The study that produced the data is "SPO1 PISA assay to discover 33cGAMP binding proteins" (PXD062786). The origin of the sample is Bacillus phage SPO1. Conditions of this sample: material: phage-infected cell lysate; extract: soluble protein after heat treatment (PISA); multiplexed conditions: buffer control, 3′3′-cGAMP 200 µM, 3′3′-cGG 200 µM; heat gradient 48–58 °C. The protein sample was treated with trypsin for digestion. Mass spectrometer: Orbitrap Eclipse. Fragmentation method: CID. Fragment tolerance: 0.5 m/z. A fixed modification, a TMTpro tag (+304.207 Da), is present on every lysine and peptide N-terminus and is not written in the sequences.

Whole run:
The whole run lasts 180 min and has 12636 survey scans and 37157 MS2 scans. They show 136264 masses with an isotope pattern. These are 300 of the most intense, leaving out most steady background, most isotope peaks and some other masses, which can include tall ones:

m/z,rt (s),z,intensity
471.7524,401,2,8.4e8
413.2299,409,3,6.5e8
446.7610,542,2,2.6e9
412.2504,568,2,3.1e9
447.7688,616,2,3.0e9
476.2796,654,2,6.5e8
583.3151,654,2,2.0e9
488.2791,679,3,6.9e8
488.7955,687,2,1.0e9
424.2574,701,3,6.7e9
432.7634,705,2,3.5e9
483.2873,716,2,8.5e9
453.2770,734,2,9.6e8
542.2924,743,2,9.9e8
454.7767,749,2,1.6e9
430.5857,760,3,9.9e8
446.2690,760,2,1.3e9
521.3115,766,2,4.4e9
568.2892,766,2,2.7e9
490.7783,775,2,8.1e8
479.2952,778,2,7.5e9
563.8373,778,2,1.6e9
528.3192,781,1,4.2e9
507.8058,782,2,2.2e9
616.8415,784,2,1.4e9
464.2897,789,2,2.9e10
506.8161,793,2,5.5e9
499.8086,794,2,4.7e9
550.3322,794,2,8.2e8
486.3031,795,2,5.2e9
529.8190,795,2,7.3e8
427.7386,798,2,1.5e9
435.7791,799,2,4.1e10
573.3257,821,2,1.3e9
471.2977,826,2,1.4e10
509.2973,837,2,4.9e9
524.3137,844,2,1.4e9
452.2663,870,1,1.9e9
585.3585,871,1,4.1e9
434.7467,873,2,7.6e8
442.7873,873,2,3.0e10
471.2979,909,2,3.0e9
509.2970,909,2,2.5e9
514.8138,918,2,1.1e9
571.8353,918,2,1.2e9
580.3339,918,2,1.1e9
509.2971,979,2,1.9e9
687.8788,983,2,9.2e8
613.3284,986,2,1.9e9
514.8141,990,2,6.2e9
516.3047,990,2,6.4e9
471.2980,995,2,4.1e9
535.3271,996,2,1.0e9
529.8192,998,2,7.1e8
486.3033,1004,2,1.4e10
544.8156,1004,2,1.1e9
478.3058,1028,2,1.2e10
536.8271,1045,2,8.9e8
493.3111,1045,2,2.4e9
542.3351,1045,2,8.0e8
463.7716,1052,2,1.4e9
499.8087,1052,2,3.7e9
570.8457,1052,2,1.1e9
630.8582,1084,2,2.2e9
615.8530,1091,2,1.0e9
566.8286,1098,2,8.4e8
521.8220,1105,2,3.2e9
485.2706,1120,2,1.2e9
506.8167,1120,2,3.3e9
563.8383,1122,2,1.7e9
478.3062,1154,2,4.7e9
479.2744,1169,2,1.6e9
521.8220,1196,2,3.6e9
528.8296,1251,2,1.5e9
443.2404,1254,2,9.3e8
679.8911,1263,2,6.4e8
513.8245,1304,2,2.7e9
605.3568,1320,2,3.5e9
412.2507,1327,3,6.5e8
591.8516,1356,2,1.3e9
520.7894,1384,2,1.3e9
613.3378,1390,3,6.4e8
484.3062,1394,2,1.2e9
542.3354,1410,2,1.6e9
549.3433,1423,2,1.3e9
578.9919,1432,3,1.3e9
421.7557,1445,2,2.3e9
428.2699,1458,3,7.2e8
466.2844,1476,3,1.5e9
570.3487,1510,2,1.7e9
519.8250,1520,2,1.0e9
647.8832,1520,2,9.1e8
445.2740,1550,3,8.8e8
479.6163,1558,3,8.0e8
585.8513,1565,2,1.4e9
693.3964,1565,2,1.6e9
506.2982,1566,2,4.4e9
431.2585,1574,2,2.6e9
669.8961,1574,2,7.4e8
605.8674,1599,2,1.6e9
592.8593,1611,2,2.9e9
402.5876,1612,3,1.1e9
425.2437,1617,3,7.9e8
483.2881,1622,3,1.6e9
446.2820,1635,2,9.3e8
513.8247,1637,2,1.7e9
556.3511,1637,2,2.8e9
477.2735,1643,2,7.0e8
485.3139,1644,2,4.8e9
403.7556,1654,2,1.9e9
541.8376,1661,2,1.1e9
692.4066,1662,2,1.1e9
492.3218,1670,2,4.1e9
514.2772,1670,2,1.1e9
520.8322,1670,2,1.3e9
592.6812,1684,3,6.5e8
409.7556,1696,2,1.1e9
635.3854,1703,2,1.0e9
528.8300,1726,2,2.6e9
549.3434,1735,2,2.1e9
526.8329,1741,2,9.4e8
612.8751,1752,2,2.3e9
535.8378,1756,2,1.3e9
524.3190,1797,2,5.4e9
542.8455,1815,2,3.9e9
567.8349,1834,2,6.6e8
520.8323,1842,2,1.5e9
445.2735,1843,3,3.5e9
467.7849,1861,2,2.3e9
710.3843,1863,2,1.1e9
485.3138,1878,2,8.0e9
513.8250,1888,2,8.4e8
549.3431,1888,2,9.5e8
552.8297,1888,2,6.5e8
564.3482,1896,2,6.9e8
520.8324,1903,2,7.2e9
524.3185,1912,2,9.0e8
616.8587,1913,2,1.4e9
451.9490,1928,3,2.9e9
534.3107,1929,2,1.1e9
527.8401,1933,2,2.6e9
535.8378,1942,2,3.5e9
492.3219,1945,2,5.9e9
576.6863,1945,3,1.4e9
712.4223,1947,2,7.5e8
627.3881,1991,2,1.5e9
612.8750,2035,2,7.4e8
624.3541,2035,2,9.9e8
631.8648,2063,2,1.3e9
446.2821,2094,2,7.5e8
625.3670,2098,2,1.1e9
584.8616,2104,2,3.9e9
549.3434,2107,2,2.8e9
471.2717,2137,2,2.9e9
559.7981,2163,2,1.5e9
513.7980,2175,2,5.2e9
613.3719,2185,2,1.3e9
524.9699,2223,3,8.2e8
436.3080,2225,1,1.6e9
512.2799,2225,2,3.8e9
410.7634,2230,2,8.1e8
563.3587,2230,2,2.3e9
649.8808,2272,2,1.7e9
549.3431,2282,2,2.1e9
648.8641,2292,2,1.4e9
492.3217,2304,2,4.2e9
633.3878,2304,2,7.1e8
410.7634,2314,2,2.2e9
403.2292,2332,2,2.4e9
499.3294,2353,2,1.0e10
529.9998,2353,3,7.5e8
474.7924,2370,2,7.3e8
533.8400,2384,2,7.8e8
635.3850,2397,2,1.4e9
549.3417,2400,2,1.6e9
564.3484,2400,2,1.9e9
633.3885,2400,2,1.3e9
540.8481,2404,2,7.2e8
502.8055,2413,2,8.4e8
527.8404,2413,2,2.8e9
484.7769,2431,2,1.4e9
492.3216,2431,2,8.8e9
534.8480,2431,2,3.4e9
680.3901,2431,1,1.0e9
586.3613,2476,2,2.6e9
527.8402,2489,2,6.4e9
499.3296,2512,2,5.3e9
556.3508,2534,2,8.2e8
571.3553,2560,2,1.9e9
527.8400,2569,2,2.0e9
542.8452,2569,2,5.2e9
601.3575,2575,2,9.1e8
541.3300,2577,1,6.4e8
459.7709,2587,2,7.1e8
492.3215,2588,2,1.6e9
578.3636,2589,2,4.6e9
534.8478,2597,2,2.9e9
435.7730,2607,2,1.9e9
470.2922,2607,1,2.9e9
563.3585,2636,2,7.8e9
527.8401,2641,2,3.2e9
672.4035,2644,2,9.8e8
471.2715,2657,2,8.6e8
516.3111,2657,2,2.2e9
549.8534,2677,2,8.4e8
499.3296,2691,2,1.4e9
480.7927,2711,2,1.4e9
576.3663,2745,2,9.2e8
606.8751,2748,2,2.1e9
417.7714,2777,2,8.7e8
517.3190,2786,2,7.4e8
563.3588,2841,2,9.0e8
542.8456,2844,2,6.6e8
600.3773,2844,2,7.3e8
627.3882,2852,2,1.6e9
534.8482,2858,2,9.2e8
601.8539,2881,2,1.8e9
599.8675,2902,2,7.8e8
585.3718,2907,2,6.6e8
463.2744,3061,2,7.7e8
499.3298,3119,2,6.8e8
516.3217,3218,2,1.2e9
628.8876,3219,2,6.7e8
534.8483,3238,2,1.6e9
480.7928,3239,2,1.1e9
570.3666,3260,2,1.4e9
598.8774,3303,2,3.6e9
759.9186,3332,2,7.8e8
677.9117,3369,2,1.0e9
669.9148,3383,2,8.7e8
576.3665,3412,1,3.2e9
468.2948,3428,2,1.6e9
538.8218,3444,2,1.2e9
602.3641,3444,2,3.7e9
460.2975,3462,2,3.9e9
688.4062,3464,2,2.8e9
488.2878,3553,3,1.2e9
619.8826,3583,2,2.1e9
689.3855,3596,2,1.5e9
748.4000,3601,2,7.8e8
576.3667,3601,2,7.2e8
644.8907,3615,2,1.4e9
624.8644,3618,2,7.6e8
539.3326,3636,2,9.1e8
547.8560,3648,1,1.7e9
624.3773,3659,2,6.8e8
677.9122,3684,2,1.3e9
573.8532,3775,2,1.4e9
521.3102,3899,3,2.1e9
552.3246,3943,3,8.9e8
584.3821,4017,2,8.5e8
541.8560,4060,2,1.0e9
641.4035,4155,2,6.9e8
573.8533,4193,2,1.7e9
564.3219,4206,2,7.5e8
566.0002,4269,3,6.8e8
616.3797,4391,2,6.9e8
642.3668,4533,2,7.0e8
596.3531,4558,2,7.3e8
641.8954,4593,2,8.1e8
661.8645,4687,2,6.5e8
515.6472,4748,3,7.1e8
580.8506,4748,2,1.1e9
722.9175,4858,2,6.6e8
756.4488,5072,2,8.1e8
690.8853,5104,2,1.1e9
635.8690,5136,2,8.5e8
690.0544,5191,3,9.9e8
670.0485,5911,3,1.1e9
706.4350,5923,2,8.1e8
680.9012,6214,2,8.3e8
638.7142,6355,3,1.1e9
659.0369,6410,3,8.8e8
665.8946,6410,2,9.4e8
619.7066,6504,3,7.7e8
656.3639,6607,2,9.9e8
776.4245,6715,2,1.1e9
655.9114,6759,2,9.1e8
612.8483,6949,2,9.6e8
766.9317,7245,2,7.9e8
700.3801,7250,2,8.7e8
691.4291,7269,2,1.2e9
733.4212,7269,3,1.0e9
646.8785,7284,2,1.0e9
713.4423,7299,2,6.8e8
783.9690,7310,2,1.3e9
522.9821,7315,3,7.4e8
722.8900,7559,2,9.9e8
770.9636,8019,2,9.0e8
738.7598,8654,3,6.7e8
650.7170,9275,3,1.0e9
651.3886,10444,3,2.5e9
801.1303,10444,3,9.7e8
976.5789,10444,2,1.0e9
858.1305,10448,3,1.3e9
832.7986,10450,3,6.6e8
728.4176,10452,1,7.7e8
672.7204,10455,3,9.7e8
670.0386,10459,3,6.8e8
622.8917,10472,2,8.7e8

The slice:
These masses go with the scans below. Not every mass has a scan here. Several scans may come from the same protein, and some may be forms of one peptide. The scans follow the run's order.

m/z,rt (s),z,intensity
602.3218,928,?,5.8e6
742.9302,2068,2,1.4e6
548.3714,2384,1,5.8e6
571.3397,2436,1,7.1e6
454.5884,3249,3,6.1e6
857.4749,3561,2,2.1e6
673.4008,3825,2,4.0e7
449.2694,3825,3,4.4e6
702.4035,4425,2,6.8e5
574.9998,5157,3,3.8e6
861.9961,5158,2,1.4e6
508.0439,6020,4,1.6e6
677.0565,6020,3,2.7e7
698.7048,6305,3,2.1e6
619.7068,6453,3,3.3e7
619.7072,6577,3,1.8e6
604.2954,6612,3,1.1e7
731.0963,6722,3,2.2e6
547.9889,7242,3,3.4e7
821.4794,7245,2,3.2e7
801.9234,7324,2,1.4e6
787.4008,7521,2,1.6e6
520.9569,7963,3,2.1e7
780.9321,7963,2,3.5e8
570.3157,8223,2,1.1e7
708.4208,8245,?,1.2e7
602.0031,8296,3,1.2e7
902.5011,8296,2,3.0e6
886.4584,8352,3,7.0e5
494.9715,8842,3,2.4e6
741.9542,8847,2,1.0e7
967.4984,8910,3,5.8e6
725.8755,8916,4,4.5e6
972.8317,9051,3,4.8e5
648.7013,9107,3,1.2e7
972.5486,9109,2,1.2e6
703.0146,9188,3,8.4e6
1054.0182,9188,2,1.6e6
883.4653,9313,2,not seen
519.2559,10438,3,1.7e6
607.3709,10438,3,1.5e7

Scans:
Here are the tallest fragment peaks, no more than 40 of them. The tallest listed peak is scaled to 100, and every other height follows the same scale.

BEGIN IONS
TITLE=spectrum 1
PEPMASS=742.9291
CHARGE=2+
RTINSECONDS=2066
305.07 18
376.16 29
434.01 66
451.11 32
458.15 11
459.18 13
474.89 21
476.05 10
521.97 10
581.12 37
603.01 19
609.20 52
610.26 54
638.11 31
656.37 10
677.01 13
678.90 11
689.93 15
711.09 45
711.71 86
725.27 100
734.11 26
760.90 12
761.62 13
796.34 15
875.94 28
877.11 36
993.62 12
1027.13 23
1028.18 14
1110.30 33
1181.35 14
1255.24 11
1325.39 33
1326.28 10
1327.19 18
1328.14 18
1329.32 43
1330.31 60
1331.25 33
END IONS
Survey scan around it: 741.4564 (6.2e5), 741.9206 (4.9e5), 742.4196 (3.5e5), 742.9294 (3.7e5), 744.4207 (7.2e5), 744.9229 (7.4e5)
Ion assignments:
  451.11 y1 +K
  521.97 y2 +A
  609.20 y3 +S
  376.16 b1 +A
  474.89 b2 +V
  603.01 b3 +Q
  689.93 b4 +S
Match: AVQSADSAK
Assignment confidence: 0.99
Competing matches: n/a

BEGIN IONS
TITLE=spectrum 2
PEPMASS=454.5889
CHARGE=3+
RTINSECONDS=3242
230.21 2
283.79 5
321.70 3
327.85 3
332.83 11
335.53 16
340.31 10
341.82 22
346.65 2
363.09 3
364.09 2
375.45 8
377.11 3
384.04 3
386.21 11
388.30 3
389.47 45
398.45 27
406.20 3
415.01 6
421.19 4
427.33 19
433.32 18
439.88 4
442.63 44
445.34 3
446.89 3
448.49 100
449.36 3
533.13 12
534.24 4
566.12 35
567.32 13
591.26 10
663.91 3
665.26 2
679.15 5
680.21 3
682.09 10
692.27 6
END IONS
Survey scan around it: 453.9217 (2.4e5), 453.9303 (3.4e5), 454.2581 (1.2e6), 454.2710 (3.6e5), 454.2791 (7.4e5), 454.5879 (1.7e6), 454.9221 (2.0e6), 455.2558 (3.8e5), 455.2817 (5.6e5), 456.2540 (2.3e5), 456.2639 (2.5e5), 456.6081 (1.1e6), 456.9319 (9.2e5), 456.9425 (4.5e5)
Ion assignments:
  421.19 y3 +M[Oxidation]VR
  591.26 y5 +GI
  692.27 y6 +T
  346.65 y6++
  533.13 b2 +ID
  335.53 b3++ +H
  386.21 b4++ +T
  448.49 parent-H2O+++
Match: IDHTGIM[Oxidation]VR
Assignment confidence: 0.95
Competing matches: n/a

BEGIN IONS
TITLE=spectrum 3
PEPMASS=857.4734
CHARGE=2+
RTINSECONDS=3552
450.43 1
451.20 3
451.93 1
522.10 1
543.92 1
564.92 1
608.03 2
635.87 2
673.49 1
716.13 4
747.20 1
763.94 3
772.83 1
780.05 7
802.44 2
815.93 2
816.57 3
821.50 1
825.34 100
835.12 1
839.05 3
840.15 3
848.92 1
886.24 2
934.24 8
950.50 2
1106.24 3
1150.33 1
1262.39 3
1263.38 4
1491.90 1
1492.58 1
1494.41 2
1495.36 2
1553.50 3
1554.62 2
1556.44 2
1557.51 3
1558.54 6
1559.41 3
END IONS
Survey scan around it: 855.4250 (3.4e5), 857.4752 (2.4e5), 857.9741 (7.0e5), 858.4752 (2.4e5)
Ion assignments:
  451.20 y1 +K
  522.10 y2 +A
  934.24 y6
  1106.24 y8 +GD
  1262.39 y10 +GV
  780.05 b5
  1263.38 b10
Match: M[Oxidation]GVGDAVQNAK
Assignment confidence: 0.60
Competing matches: n/a

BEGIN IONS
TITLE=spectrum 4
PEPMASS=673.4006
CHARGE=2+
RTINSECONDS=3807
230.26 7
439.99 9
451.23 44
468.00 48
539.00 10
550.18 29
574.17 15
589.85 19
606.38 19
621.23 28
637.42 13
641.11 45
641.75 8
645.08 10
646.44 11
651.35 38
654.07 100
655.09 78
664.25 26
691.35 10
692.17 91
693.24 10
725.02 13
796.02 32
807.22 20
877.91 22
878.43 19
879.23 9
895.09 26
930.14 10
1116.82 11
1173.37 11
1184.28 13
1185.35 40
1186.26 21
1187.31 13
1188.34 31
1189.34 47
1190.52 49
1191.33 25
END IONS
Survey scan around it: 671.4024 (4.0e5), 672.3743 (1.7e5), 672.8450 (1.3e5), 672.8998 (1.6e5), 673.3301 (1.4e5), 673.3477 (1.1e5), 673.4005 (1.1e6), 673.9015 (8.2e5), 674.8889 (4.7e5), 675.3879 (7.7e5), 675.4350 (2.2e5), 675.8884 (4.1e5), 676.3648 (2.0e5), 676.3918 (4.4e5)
Ion assignments:
  451.23 y1 +K
  550.18 y2 +V
  621.23 y3 +A
  692.17 y4 +A
  807.22 y5 +D
  878.43 y6 +A
  468.00 b1 +Y
  539.00 b2 +A
  654.07 b3 +D
  725.02 b4 +A
  439.99 a1
  664.25 parent-H2O++
  693.24 y4 isotope
Match: YADAAVK
Assignment confidence: 0.99
Competing matches: n/a

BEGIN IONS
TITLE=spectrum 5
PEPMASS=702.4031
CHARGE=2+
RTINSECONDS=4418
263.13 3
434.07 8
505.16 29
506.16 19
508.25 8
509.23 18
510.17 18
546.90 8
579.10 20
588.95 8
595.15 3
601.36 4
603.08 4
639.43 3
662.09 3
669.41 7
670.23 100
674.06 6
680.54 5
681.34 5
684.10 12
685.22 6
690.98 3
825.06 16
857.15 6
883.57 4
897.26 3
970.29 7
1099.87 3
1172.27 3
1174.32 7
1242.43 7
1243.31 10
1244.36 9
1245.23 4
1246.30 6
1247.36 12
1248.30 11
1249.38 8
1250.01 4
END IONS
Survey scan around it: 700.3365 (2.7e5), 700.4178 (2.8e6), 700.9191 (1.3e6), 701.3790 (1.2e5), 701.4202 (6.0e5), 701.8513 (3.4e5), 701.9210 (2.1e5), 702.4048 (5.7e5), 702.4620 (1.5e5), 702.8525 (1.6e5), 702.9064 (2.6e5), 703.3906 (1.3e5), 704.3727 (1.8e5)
Ion assignments:
  508.25 y2 +GK
  579.10 y3 +A
  857.15 y5 +YD
  970.29 y6 +L
  434.07 b1 +E
  546.90 b2 +L
  825.06 b4 +YD
Match: ELYDAGK
Assignment confidence: 0.90
Competing matches: n/a

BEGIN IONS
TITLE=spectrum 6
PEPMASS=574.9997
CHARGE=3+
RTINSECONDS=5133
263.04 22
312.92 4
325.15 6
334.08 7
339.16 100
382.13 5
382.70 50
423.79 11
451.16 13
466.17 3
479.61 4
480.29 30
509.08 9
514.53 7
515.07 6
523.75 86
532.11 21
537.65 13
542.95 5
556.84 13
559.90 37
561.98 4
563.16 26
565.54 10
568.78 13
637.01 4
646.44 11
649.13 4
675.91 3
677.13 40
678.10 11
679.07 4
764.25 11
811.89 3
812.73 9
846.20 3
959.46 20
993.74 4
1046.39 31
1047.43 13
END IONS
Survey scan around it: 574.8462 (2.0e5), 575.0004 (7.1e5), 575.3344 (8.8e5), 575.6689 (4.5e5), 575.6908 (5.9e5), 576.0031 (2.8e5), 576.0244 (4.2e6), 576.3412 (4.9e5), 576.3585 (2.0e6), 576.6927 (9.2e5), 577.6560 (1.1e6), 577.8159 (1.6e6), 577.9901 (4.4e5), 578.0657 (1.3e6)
Ion assignments:
  451.16 y1 +K
  677.13 y3 +PE
  339.16 y3++
  764.25 y4 +S
  382.70 y4++
  846.20 b5
  423.79 b5++
  959.46 b6 +L
  480.29 b6++
  1046.39 b7 +S
  523.75 b7++
  563.16 y2-NH3 or b8-H2O++
  568.78 parent-H2O+++
  678.10 y3 isotope
  1047.43 b7 isotope
Match: LEQNGLSPEK
Assignment confidence: 0.90
Competing matches: n/a

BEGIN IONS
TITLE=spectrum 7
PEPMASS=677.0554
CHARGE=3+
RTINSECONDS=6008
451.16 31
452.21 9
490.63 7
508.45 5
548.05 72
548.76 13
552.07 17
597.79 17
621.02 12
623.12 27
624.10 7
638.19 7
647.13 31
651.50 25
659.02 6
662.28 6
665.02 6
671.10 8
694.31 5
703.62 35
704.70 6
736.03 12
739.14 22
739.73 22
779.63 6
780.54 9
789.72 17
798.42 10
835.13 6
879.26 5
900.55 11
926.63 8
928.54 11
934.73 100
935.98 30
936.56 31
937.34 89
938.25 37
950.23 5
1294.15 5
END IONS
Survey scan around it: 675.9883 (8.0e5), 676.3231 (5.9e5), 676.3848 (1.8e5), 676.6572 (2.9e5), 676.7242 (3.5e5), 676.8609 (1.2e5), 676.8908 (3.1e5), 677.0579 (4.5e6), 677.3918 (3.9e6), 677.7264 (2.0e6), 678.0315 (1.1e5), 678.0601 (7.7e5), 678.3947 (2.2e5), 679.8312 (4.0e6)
Ion assignments:
  451.16 y1 +K
  552.07 y2 +T
  623.12 y3 +A
  736.03 y4 +I
  835.13 y5 +V
  798.42 y11++
  490.63 b5++
  548.05 b6++ +D
  597.79 b7++ +V
  647.13 b8++ +V
  703.62 b9++ +I
  739.73 b10++ +A
  638.19 b8-H2O++
  671.10 parent-H2O+++
  452.21 y1 isotope
  624.10 y3 isotope
Match: EFNREDVVIATK
Assignment confidence: 0.99
Competing matches: n/a

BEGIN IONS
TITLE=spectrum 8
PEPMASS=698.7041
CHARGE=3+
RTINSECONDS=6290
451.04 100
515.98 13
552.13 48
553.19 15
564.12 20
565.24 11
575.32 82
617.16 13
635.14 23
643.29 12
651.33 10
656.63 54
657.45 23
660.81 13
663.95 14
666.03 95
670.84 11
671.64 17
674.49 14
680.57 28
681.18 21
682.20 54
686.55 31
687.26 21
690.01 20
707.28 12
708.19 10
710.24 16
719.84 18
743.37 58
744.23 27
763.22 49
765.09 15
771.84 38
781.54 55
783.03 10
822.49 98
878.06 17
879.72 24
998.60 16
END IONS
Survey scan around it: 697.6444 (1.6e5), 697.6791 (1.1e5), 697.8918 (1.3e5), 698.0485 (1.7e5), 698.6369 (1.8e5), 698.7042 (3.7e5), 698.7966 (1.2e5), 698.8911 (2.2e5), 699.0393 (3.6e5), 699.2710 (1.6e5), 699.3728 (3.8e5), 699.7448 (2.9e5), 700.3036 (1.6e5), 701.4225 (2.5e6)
Ion assignments:
  451.04 y1 +K
  552.13 y2 +T
  681.18 y3 +E
  651.33 y8++
  575.32 b7++
  656.63 b8++ +Y
  707.28 b9++ +T
  771.84 b10++ +E
  822.49 b11++ +T
  553.19 y2 isotope
Match: M[Oxidation]NNIDQLYTETK
Assignment confidence: 0.99
Competing matches: n/a

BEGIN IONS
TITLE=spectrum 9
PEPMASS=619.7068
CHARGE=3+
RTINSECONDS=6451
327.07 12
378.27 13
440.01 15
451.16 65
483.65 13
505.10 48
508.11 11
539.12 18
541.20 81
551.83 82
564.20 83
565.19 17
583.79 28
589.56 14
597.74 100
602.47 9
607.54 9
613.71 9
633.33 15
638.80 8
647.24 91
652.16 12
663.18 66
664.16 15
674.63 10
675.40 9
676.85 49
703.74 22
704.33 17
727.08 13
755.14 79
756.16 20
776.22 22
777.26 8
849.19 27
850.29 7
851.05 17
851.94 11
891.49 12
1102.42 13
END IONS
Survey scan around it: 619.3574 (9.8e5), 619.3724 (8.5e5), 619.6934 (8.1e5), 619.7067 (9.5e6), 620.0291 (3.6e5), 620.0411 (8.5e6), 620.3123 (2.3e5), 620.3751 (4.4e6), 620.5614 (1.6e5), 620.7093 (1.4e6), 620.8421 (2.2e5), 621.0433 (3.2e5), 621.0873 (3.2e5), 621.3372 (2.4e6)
Ion assignments:
  451.16 y1 +K
  564.20 y2 +I
  663.18 y3 +V
  776.22 y4 +I
  891.49 y5 +D
  1102.42 y7 +PN
  551.83 y7++
  676.85 y9++ +IH
  505.10 b2 +AE
  755.14 b4 +IH
  378.27 b4++
  483.65 b6++ +PN
  541.20 b7++ +D
  597.74 b8++ +I
  647.24 b9++ +V
  703.74 b10++ +I
  613.71 parent-H2O+++
  565.19 y2 isotope
  664.16 y3 isotope
  756.16 b4 isotope
  777.26 y4 isotope
Match: AEIHPNDIVIK
Assignment confidence: 0.99
Competing matches: n/a

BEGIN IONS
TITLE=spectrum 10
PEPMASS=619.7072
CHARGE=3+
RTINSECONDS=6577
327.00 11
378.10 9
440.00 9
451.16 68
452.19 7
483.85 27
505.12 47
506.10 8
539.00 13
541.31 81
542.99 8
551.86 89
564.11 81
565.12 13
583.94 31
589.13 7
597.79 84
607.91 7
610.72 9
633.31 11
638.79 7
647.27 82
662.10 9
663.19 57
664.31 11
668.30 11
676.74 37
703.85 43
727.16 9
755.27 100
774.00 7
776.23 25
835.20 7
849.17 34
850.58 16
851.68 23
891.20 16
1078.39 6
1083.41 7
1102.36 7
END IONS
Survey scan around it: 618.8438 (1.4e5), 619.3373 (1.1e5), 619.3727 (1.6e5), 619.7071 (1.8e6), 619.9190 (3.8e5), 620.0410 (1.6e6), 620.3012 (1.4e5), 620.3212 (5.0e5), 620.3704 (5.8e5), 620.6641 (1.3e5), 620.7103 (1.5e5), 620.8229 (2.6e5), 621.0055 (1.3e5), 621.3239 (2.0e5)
Same precursor as scan 9, but 2 min later. The peaks in common include scan 9's y1, y2, y3, y4, y5, y7, y7++ and y9++.
Ion assignments:
  451.16 y1 +K
  564.11 y2 +I
  663.19 y3 +V
  776.23 y4 +I
  891.20 y5 +D
  1102.36 y7 +PN
  551.86 y7++
  676.74 y9++ +IH
  505.12 b2 +AE
  755.27 b4 +IH
  378.10 b4++
  483.85 b6++ +PN
  541.31 b7++ +D
  597.79 b8++ +I
  647.27 b9++ +V
  703.85 b10++ +I
  727.16 a4
  542.99 y7-H2O++ or y7-NH3++
  668.30 y9-NH3++ or y9-H2O++
  452.19 y1 isotope
  506.10 b2 isotope
  565.12 y2 isotope
  664.31 y3 isotope
Match: AEIHPNDIVIK
Assignment confidence: 0.99
Competing matches: n/a

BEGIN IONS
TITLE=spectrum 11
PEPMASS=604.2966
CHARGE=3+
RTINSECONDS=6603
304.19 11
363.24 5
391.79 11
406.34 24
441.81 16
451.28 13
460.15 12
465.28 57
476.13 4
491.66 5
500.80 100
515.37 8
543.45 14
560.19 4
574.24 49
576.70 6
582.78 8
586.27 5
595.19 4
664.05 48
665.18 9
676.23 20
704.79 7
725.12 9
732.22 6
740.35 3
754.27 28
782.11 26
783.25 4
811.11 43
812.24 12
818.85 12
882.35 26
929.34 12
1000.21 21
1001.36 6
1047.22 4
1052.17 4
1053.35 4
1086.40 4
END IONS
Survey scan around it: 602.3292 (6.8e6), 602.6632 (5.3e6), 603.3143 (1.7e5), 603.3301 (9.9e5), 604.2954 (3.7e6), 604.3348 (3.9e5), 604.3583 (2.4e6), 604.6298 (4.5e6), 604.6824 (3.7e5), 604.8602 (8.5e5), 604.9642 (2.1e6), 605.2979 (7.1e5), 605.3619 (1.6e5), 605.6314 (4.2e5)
Ion assignments:
  460.15 y4
  664.05 y6 +GM[Oxidation]
  811.11 y7 +F
  406.34 y7++
  882.35 y8 +A
  441.81 y8++
  515.37 y9++ +F
  1086.40 y10 +G
  543.45 y10++
  725.12 b3 +EYQ
  782.11 b4 +G
  929.34 b5 +F
  465.28 b5++
  1000.21 b6 +A
  500.80 b6++
  574.24 b7++ +F
  676.23 b9++ +GM[Oxidation]
  704.79 b10++ +G
  818.85 b12++ +VE
  491.66 b6-H2O++
  304.19 y5++ or y2
  754.27 b11++ or a4
  665.18 y6 isotope
  783.25 b4 isotope
  812.24 y7 isotope
  1001.36 b6 isotope
Match: EYQGFAFGM[Oxidation]GVER
Assignment confidence: 0.99
Competing matches: n/a

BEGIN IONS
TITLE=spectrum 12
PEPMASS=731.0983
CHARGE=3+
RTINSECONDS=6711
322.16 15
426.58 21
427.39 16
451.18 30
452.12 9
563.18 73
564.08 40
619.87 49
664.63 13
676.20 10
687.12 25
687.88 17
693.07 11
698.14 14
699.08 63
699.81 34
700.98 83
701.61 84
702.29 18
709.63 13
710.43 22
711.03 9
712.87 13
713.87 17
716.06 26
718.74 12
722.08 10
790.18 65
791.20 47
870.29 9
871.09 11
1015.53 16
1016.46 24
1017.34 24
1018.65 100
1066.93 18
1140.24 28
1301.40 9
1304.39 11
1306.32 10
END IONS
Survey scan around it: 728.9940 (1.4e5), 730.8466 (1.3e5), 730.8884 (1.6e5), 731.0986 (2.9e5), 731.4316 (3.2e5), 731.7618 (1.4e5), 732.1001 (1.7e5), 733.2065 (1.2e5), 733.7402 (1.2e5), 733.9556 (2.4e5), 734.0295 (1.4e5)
Ion assignments:
  451.18 y1 +K
  693.07 y3 +EI
  790.18 y4 +P
  426.58 b2++ +KD
  563.18 b5++ +GTD
  619.87 b6++ +L
  701.61 b7++ +Y
  871.09 b10++ +PEI
  676.20 y3-NH3
  718.74 y10-H2O++
  452.12 y1 isotope
Match: KDGTDLYPEIK
Assignment confidence: 0.99
Competing matches: n/a

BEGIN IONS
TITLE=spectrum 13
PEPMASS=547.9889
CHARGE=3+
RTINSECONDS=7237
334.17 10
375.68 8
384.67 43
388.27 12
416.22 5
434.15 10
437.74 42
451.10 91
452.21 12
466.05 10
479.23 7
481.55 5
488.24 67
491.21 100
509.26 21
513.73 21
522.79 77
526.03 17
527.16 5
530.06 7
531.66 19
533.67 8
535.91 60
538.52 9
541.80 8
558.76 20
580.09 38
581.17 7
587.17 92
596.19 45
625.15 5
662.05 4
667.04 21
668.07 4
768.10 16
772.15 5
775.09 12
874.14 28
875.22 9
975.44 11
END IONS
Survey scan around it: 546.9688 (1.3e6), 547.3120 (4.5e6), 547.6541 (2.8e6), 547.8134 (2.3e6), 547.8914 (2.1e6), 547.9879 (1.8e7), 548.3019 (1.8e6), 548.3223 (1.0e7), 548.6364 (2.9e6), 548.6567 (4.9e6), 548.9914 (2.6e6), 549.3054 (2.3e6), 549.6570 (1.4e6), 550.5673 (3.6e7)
Ion assignments:
  451.10 y1 +K
  580.09 y2 +E
  667.04 y3 +S
  334.17 y3++
  768.10 y4 +T
  384.67 y4++
  434.15 y5++ +V
  491.21 y6++ +I
  662.05 b3 +IED
  775.09 b4 +I
  388.27 b4++
  874.14 b5 +V
  437.74 b5++
  975.44 b6 +T
  488.24 b6++
  531.66 b7++ +S
  596.19 b8++ +E
  481.55 y6-H2O++
  479.23 b6-H2O++
  522.79 b7-H2O++
  587.17 b8-H2O++
  541.80 parent-H2O+++
  452.21 y1 isotope
  581.17 y2 isotope
  668.07 y3 isotope
  875.22 b5 isotope
Match: IEDIVTSEK
Assignment confidence: 0.99
Competing matches: n/a

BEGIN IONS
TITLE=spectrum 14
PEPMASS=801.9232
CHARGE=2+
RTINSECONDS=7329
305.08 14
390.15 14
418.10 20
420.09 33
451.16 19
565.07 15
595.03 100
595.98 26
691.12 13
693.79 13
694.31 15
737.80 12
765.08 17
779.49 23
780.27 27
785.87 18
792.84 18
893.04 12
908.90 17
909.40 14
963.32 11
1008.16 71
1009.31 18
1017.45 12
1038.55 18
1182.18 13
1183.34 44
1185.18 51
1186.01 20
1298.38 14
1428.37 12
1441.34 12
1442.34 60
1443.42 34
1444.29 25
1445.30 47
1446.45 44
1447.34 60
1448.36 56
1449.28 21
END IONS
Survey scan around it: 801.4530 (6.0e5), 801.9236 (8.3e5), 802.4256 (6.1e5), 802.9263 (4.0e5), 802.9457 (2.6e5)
Ion assignments:
  595.03 y5
  420.09 y7++ +QD
  909.40 y8 +A
  1185.18 y10 +FE
  418.10 b1 +L
  565.07 b2 +F
  694.31 b3 +E
  765.08 b4 +A
  893.04 b5 +Q
  1008.16 b6 +D
  1428.37 b10
  390.15 a1
  792.84 parent-H2O++
  595.98 y5 isotope
  1009.31 b6 isotope
  1186.01 y10 isotope
Match: LFEAQDTTAFR
Assignment confidence: 0.99
Competing matches: n/a

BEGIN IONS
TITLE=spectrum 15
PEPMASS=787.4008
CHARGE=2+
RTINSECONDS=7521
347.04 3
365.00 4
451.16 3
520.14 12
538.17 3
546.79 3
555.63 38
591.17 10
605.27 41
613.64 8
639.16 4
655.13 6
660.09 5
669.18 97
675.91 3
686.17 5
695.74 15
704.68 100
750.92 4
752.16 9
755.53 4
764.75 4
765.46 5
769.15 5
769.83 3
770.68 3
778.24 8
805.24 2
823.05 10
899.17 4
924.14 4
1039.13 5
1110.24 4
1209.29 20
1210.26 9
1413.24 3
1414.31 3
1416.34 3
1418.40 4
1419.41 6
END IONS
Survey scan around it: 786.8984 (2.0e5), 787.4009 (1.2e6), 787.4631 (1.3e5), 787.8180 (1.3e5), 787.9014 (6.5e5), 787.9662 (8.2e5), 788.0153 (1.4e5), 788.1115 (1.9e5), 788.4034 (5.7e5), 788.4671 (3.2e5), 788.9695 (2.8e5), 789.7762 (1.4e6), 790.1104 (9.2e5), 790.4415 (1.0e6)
Ion assignments:
  365.00 y3 +QAF
  750.92 y7
  686.17 b3 +AYF
  823.05 b4 +H
  924.14 b5 +T
  1039.13 b6 +D
  520.14 b6++
  1110.24 b7 +A
  555.63 b7++
  1209.29 b8 +V
  605.27 b8++
  669.18 b9++ +Q
  704.68 b10++ +A
  805.24 b4-H2O
  695.74 b10-H2O++
  591.17 y10-NH3++ or y10-H2O++
  778.24 parent-H2O++
  1210.26 b8 isotope
Match: AYFHTDAVQAF
Assignment confidence: 0.99
Competing matches: n/a

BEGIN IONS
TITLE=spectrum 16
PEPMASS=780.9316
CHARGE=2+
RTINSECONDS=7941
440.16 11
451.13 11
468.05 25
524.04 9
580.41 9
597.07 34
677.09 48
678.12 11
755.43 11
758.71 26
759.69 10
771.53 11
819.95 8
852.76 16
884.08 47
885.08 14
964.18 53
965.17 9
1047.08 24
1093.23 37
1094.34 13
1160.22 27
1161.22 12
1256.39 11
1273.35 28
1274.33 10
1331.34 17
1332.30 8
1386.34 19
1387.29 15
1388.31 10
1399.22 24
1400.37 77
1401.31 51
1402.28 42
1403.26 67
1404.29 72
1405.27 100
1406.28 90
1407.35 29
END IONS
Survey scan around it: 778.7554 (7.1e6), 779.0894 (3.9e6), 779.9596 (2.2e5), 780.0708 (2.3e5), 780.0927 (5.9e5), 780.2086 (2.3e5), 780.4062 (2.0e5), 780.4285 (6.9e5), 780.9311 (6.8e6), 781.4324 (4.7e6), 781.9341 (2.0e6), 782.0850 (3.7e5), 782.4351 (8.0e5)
Ion assignments:
  677.09 y5
  964.18 y8 +GTE
  1093.23 y9 +E
  468.05 b1 +Y
  597.07 b2 +E
  884.08 b5 +GTE
  1047.08 b6 +Y
  1160.22 b7 +L
  1273.35 b8 +I
  1386.34 b9 +L
  771.53 parent-H2O++
  678.12 y5 isotope
  885.08 b5 isotope
  965.17 y8 isotope
  1094.34 y9 isotope
  1161.22 b7 isotope
  1274.33 b8 isotope
  1387.29 b9 isotope
Match: YEGTEYLILR
Assignment confidence: 0.99
Competing matches: n/a

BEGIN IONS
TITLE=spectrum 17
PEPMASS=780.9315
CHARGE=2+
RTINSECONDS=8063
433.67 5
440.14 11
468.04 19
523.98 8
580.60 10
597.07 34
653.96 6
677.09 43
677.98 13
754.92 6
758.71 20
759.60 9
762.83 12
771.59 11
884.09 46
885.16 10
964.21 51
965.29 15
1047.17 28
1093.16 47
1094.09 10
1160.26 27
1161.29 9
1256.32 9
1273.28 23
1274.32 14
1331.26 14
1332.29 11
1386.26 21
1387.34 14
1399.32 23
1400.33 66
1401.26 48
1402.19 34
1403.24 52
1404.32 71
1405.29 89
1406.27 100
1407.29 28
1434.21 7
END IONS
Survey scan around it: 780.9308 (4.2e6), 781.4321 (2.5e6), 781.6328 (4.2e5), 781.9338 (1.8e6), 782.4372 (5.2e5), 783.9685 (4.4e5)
Same precursor as scan 16, but 2 min later. Shared peaks include scan 16's b2, b5, b6, b7, b8, y5, y8 and y9.
Ion assignments:
  677.09 y5
  964.21 y8 +GTE
  1093.16 y9 +E
  468.04 b1 +Y
  597.07 b2 +E
  653.96 b3 +G
  754.92 b4 +T
  884.09 b5 +E
  1047.17 b6 +Y
  523.98 b6++
  1160.26 b7 +L
  1273.28 b8 +I
  771.59 parent-H2O++
  677.98 y5 isotope
  885.16 b5 isotope
  965.29 y8 isotope
  1094.09 y9 isotope
  1161.29 b7 isotope
  1274.32 b8 isotope
Match: YEGTEYLILR
Assignment confidence: 0.99
Competing matches: n/a

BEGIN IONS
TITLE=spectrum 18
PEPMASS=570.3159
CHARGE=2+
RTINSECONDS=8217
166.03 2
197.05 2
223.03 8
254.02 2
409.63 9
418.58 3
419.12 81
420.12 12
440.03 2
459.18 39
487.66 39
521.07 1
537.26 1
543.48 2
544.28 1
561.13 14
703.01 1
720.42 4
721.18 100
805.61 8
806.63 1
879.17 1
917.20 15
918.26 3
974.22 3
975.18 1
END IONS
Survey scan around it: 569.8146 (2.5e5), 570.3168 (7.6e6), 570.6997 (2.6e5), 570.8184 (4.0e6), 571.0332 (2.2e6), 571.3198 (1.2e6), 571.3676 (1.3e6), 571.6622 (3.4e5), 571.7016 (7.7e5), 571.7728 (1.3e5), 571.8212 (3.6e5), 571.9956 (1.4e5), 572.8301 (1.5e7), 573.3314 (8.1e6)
Ion assignments:
  223.03 y2 +GF
  419.12 y4 +PV
  521.07 b2 +SE
  721.18 b4 +SL
  917.20 b6 +PV
  974.22 b7 +G
  561.13 parent-H2O++
  420.12 y4 isotope
  918.26 b6 isotope
  975.18 b7 isotope
Match: SESLPVGF
Assignment confidence: 0.98
Competing matches: n/a

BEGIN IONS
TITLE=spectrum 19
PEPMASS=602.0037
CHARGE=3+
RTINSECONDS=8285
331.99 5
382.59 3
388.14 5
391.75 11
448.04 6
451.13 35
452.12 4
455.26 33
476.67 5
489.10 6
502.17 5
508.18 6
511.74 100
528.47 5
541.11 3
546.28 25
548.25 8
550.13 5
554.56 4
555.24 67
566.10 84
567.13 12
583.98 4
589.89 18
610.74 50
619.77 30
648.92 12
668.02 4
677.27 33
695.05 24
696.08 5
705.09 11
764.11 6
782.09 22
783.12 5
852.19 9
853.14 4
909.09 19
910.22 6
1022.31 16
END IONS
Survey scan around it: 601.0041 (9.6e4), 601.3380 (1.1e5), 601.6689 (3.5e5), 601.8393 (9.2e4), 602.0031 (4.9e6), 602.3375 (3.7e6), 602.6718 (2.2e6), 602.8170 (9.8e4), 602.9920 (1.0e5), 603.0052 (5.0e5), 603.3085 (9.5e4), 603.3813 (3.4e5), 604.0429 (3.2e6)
Ion assignments:
  451.13 y1 +K
  566.10 y2 +D
  695.05 y3 +E
  782.09 y4 +S
  391.75 y4++
  448.04 y5++ +L
  476.67 y6++ +G
  550.13 y7++ +F
  705.09 b4
  852.19 b5 +F
  909.09 b6 +G
  455.26 b6++
  1022.31 b7 +L
  511.74 b7++
  555.24 b8++ +S
  619.77 b9++ +E
  677.27 b10++ +D
  764.11 y4-H2O
  541.11 y7-H2O++
  546.28 b8-H2O++
  610.74 b9-H2O++
  668.02 b10-H2O++
  452.12 y1 isotope
  567.13 y2 isotope
  696.08 y3 isotope
  783.12 y4 isotope
  853.14 b5 isotope
  910.22 b6 isotope
Match: SLAEFGLSEDK
Assignment confidence: 0.99
Competing matches: n/a

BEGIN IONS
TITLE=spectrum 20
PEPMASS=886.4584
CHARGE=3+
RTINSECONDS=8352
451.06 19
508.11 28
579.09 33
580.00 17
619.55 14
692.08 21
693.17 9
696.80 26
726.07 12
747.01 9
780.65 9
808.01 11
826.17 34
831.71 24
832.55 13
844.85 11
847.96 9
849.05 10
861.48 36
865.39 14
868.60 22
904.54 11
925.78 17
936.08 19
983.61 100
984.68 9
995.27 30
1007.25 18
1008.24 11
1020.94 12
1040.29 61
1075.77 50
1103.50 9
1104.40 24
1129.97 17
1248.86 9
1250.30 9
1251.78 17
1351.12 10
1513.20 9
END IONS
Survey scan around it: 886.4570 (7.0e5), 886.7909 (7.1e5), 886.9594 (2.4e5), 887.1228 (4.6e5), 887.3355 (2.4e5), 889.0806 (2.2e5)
Ion assignments:
  451.06 y1 +K
  508.11 y2 +G
  579.09 y3 +A
  692.08 y4 +L
  1007.25 y7 +AED
  831.71 y12++
  995.27 b6
  826.17 b11++
  861.48 b12++ +A
  925.78 b13++ +E
  983.61 b14++ +D
  1040.29 b15++ +L
  1075.77 b16++ +A
  1104.40 b17++ +G
  580.00 y3 isotope
  693.17 y4 isotope
  1008.24 y7 isotope
Match: DVEVTFPEEYHAEDLAGK
Assignment confidence: 0.99
Competing matches: n/a

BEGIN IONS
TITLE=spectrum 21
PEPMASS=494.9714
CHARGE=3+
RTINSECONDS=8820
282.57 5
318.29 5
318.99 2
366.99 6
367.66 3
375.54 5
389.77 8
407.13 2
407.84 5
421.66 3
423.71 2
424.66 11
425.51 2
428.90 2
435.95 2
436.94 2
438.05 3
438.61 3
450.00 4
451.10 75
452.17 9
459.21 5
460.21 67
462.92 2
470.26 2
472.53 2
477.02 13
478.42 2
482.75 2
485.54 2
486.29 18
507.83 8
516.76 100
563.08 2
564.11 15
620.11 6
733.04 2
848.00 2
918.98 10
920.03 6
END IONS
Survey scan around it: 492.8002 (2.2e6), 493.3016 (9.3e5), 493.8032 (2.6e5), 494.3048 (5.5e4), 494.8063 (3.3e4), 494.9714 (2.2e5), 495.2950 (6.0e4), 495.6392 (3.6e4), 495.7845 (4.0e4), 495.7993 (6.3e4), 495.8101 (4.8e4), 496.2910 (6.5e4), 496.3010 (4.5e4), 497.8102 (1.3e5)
Ion assignments:
  451.10 y1 +K
  564.11 y2 +I
  282.57 y2++
  375.54 y4++ +DA
  620.11 b3 +SDL
  424.66 b5++ +LD
  460.21 b6++ +A
  516.76 b7++ +I
  452.17 y1 isotope
Match: SDLLDAIK
Assignment confidence: 0.98
Competing matches: n/a

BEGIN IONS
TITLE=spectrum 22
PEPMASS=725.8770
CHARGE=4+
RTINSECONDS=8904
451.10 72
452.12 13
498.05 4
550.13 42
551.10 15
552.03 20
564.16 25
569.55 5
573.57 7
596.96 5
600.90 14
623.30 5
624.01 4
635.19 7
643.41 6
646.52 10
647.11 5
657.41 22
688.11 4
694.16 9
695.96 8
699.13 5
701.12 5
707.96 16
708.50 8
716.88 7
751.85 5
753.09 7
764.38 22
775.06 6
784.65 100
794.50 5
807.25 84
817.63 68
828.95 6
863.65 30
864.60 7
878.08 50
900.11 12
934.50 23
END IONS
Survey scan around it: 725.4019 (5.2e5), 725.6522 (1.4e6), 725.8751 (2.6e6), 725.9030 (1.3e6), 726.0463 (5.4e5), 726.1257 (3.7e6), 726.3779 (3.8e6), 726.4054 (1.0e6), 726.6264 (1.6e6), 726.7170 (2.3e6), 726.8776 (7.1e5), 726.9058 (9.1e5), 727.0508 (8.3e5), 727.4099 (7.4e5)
Ion assignments:
  451.10 y1 +K
  550.13 y2 +V
  794.50 y12++
  600.90 b7++
  657.41 b8++ +I
  878.08 b12++
  764.38 y4 or b10++
  551.10 y2 isotope
Match: M[Oxidation]TEEM[Oxidation]NQIDVQVPEVGDVVK
Assignment confidence: 0.90
Competing matches: n/a

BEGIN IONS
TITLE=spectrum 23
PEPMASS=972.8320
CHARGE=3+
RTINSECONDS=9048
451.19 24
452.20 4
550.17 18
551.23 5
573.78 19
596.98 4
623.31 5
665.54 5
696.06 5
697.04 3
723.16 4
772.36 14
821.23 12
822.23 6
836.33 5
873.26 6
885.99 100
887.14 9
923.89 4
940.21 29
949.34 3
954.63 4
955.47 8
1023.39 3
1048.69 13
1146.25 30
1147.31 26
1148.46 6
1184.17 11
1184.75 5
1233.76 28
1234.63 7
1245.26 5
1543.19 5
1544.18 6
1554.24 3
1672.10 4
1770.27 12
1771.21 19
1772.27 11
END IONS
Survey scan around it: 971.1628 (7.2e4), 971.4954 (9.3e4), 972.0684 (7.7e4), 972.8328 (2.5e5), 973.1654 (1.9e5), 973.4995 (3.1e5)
Ion assignments:
  451.19 y1 +K
  550.17 y2 +V
  821.23 y5 +GDV
  1146.25 y8 +PEV
  573.78 y8++
  623.31 y9++ +V
  772.36 b10++
  836.33 b11++ +Q
  885.99 b12++ +V
  1048.69 b15++ +PEV
  1184.17 b18++ +GDV
  1233.76 b19++ +V
  551.23 y2 isotope
  822.23 y5 isotope
  1147.31 y8 isotope
Match: M[Oxidation]TEEM[Dioxidation]NQIDVQVPEVGDVVK
Assignment confidence: 0.35
Competing matches: n/a

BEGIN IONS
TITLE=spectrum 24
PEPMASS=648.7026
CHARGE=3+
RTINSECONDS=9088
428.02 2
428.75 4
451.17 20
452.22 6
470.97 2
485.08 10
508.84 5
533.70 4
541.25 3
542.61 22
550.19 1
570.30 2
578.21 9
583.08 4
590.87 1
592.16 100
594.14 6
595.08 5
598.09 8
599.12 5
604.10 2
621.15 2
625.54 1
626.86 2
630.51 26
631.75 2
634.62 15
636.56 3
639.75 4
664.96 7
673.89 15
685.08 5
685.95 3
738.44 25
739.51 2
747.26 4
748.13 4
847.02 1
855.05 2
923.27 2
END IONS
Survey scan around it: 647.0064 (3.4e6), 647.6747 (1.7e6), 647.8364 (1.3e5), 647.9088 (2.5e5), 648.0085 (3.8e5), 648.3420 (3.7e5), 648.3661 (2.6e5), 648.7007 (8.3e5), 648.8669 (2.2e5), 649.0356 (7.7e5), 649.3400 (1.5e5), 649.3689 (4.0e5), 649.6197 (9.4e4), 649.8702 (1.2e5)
Ion assignments:
  451.17 y1 +K
  598.09 y2 +F
  508.84 b7++
  630.51 b10++ +DGA
  673.89 b11++ +S
  738.44 b12-H2O++ or y4-H2O
Match: LAEEVGLDGASFK
Assignment confidence: 0.90
Competing matches: n/a

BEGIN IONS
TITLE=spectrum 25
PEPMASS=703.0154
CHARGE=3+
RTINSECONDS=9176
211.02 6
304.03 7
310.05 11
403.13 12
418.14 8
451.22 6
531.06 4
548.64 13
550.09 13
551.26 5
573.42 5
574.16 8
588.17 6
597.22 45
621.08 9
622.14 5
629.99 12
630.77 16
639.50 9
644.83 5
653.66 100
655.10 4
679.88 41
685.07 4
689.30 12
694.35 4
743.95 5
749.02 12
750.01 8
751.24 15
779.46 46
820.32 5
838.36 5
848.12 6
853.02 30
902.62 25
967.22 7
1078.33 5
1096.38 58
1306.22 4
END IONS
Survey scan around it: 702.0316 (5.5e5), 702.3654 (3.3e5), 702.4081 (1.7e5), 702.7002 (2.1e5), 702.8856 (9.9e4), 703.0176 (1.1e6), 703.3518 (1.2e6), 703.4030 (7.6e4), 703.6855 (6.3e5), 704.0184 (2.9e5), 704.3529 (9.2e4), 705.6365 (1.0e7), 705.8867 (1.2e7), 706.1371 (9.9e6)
Ion assignments:
  304.03 y2 +ER
  403.13 y3 +V
  550.09 y4 +F
  621.08 y5 +A
  749.02 y6 +Q
  848.12 y7 +V
  574.16 b7++
  630.77 b8++ +L
  679.88 b9++ +V
  743.95 b10++ +Q
  779.46 b11++ +A
  853.02 b12++ +F
  902.62 b13++ +V
  551.26 y4 isotope
  622.14 y5 isotope
Match: TYEGM[Oxidation]EDLVQAFVER
Assignment confidence: 0.99
Competing matches: n/a

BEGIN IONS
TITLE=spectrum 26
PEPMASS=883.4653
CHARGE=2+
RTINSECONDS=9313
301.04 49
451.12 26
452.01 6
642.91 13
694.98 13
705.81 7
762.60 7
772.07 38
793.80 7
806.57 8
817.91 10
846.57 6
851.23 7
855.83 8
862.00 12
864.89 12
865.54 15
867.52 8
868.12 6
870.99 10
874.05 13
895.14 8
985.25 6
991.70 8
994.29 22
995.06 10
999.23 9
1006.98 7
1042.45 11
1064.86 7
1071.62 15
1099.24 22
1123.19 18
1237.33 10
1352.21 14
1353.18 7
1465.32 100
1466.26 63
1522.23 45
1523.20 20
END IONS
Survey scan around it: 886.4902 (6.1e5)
Ion assignments:
  301.04 y3 +GPQ
  642.91 y7
  772.07 y8 +E
  870.99 y9 +V
  694.98 b4
  895.14 b6 +SI
  994.29 b7 +V
  1123.19 b8 +E
  1237.33 b10 +GG
  1352.21 b11 +D
  1465.32 b12 +I
  874.05 parent-H2O++
  1353.18 b11 isotope
  1466.26 b12 isotope
Match: SFGVSIVEGGDIGPQ
Assignment confidence: 0.99
Competing matches: n/a

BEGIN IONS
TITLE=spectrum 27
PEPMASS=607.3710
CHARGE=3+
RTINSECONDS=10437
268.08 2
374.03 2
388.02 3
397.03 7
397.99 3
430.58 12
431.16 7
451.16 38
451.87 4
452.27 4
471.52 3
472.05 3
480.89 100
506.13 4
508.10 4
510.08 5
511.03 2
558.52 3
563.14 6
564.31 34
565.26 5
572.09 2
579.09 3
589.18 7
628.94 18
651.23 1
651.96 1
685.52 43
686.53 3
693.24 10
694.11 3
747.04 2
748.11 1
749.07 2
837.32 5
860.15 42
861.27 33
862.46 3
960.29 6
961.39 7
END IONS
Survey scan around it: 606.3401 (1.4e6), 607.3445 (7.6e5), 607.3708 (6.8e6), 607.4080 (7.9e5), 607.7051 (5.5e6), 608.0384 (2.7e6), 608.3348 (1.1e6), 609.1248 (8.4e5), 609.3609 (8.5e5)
Ion assignments:
  451.16 y1 +K
  693.24 y3 +EL
  960.29 y6 +PGI
  480.89 y6++
  860.15 b5
  430.58 b5++
  628.94 b9++
  685.52 b10++ +L
  564.31 y2 or b8++
  694.11 y3 isotope
Match: AEELIPGIELK
Assignment confidence: 0.99
Competing matches: n/a

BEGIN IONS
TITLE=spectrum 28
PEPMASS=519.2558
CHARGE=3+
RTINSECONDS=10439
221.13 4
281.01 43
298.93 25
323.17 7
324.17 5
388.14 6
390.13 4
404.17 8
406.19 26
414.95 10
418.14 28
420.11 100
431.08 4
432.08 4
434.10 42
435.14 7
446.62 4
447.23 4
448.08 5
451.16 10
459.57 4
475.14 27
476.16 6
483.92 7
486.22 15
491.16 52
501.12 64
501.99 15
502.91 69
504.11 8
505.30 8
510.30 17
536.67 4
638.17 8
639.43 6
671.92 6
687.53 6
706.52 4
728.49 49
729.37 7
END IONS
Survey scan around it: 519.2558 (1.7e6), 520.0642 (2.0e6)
Ion assignments: -
Match: none found

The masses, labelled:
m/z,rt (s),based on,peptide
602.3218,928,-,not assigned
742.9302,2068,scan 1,AVQSADSAK
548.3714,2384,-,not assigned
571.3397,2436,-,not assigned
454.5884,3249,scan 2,IDHTGIM[Oxidation]VR
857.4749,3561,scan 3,M[Oxidation]GVGDAVQNAK (uncertain)
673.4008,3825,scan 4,YADAAVK
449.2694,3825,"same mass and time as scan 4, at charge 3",YADAAVK
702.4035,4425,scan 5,ELYDAGK
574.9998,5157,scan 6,LEQNGLSPEK
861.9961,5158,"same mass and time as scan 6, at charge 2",LEQNGLSPEK
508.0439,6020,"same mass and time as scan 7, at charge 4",EFNREDVVIATK
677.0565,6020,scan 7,EFNREDVVIATK
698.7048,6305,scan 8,M[Oxidation]NNIDQLYTETK
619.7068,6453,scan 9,AEIHPNDIVIK
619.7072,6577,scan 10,AEIHPNDIVIK
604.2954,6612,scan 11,EYQGFAFGM[Oxidation]GVER
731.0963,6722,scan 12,KDGTDLYPEIK
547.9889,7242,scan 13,IEDIVTSEK
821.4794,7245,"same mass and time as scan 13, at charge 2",IEDIVTSEK
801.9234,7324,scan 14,LFEAQDTTAFR
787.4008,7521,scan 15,AYFHTDAVQAF
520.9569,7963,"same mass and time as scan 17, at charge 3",YEGTEYLILR
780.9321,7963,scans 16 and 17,YEGTEYLILR
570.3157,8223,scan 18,SESLPVGF
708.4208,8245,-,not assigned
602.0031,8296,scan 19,SLAEFGLSEDK
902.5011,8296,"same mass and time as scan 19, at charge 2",SLAEFGLSEDK
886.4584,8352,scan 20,DVEVTFPEEYHAEDLAGK
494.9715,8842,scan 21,SDLLDAIK
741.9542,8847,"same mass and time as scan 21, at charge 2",SDLLDAIK
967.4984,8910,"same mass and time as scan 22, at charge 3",M[Oxidation]TEEM[Oxidation]NQIDVQVPEVGDVVK
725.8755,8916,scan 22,M[Oxidation]TEEM[Oxidation]NQIDVQVPEVGDVVK
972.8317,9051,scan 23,M[Oxidation]TEEM[Dioxidation]NQIDVQVPEVGDVVK (only a guess)
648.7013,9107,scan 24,LAEEVGLDGASFK
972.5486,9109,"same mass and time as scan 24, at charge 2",LAEEVGLDGASFK
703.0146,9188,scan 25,TYEGM[Oxidation]EDLVQAFVER
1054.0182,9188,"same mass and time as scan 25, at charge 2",TYEGM[Oxidation]EDLVQAFVER
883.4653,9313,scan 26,SFGVSIVEGGDIGPQ
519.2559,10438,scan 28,not assigned
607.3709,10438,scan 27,AEELIPGIELK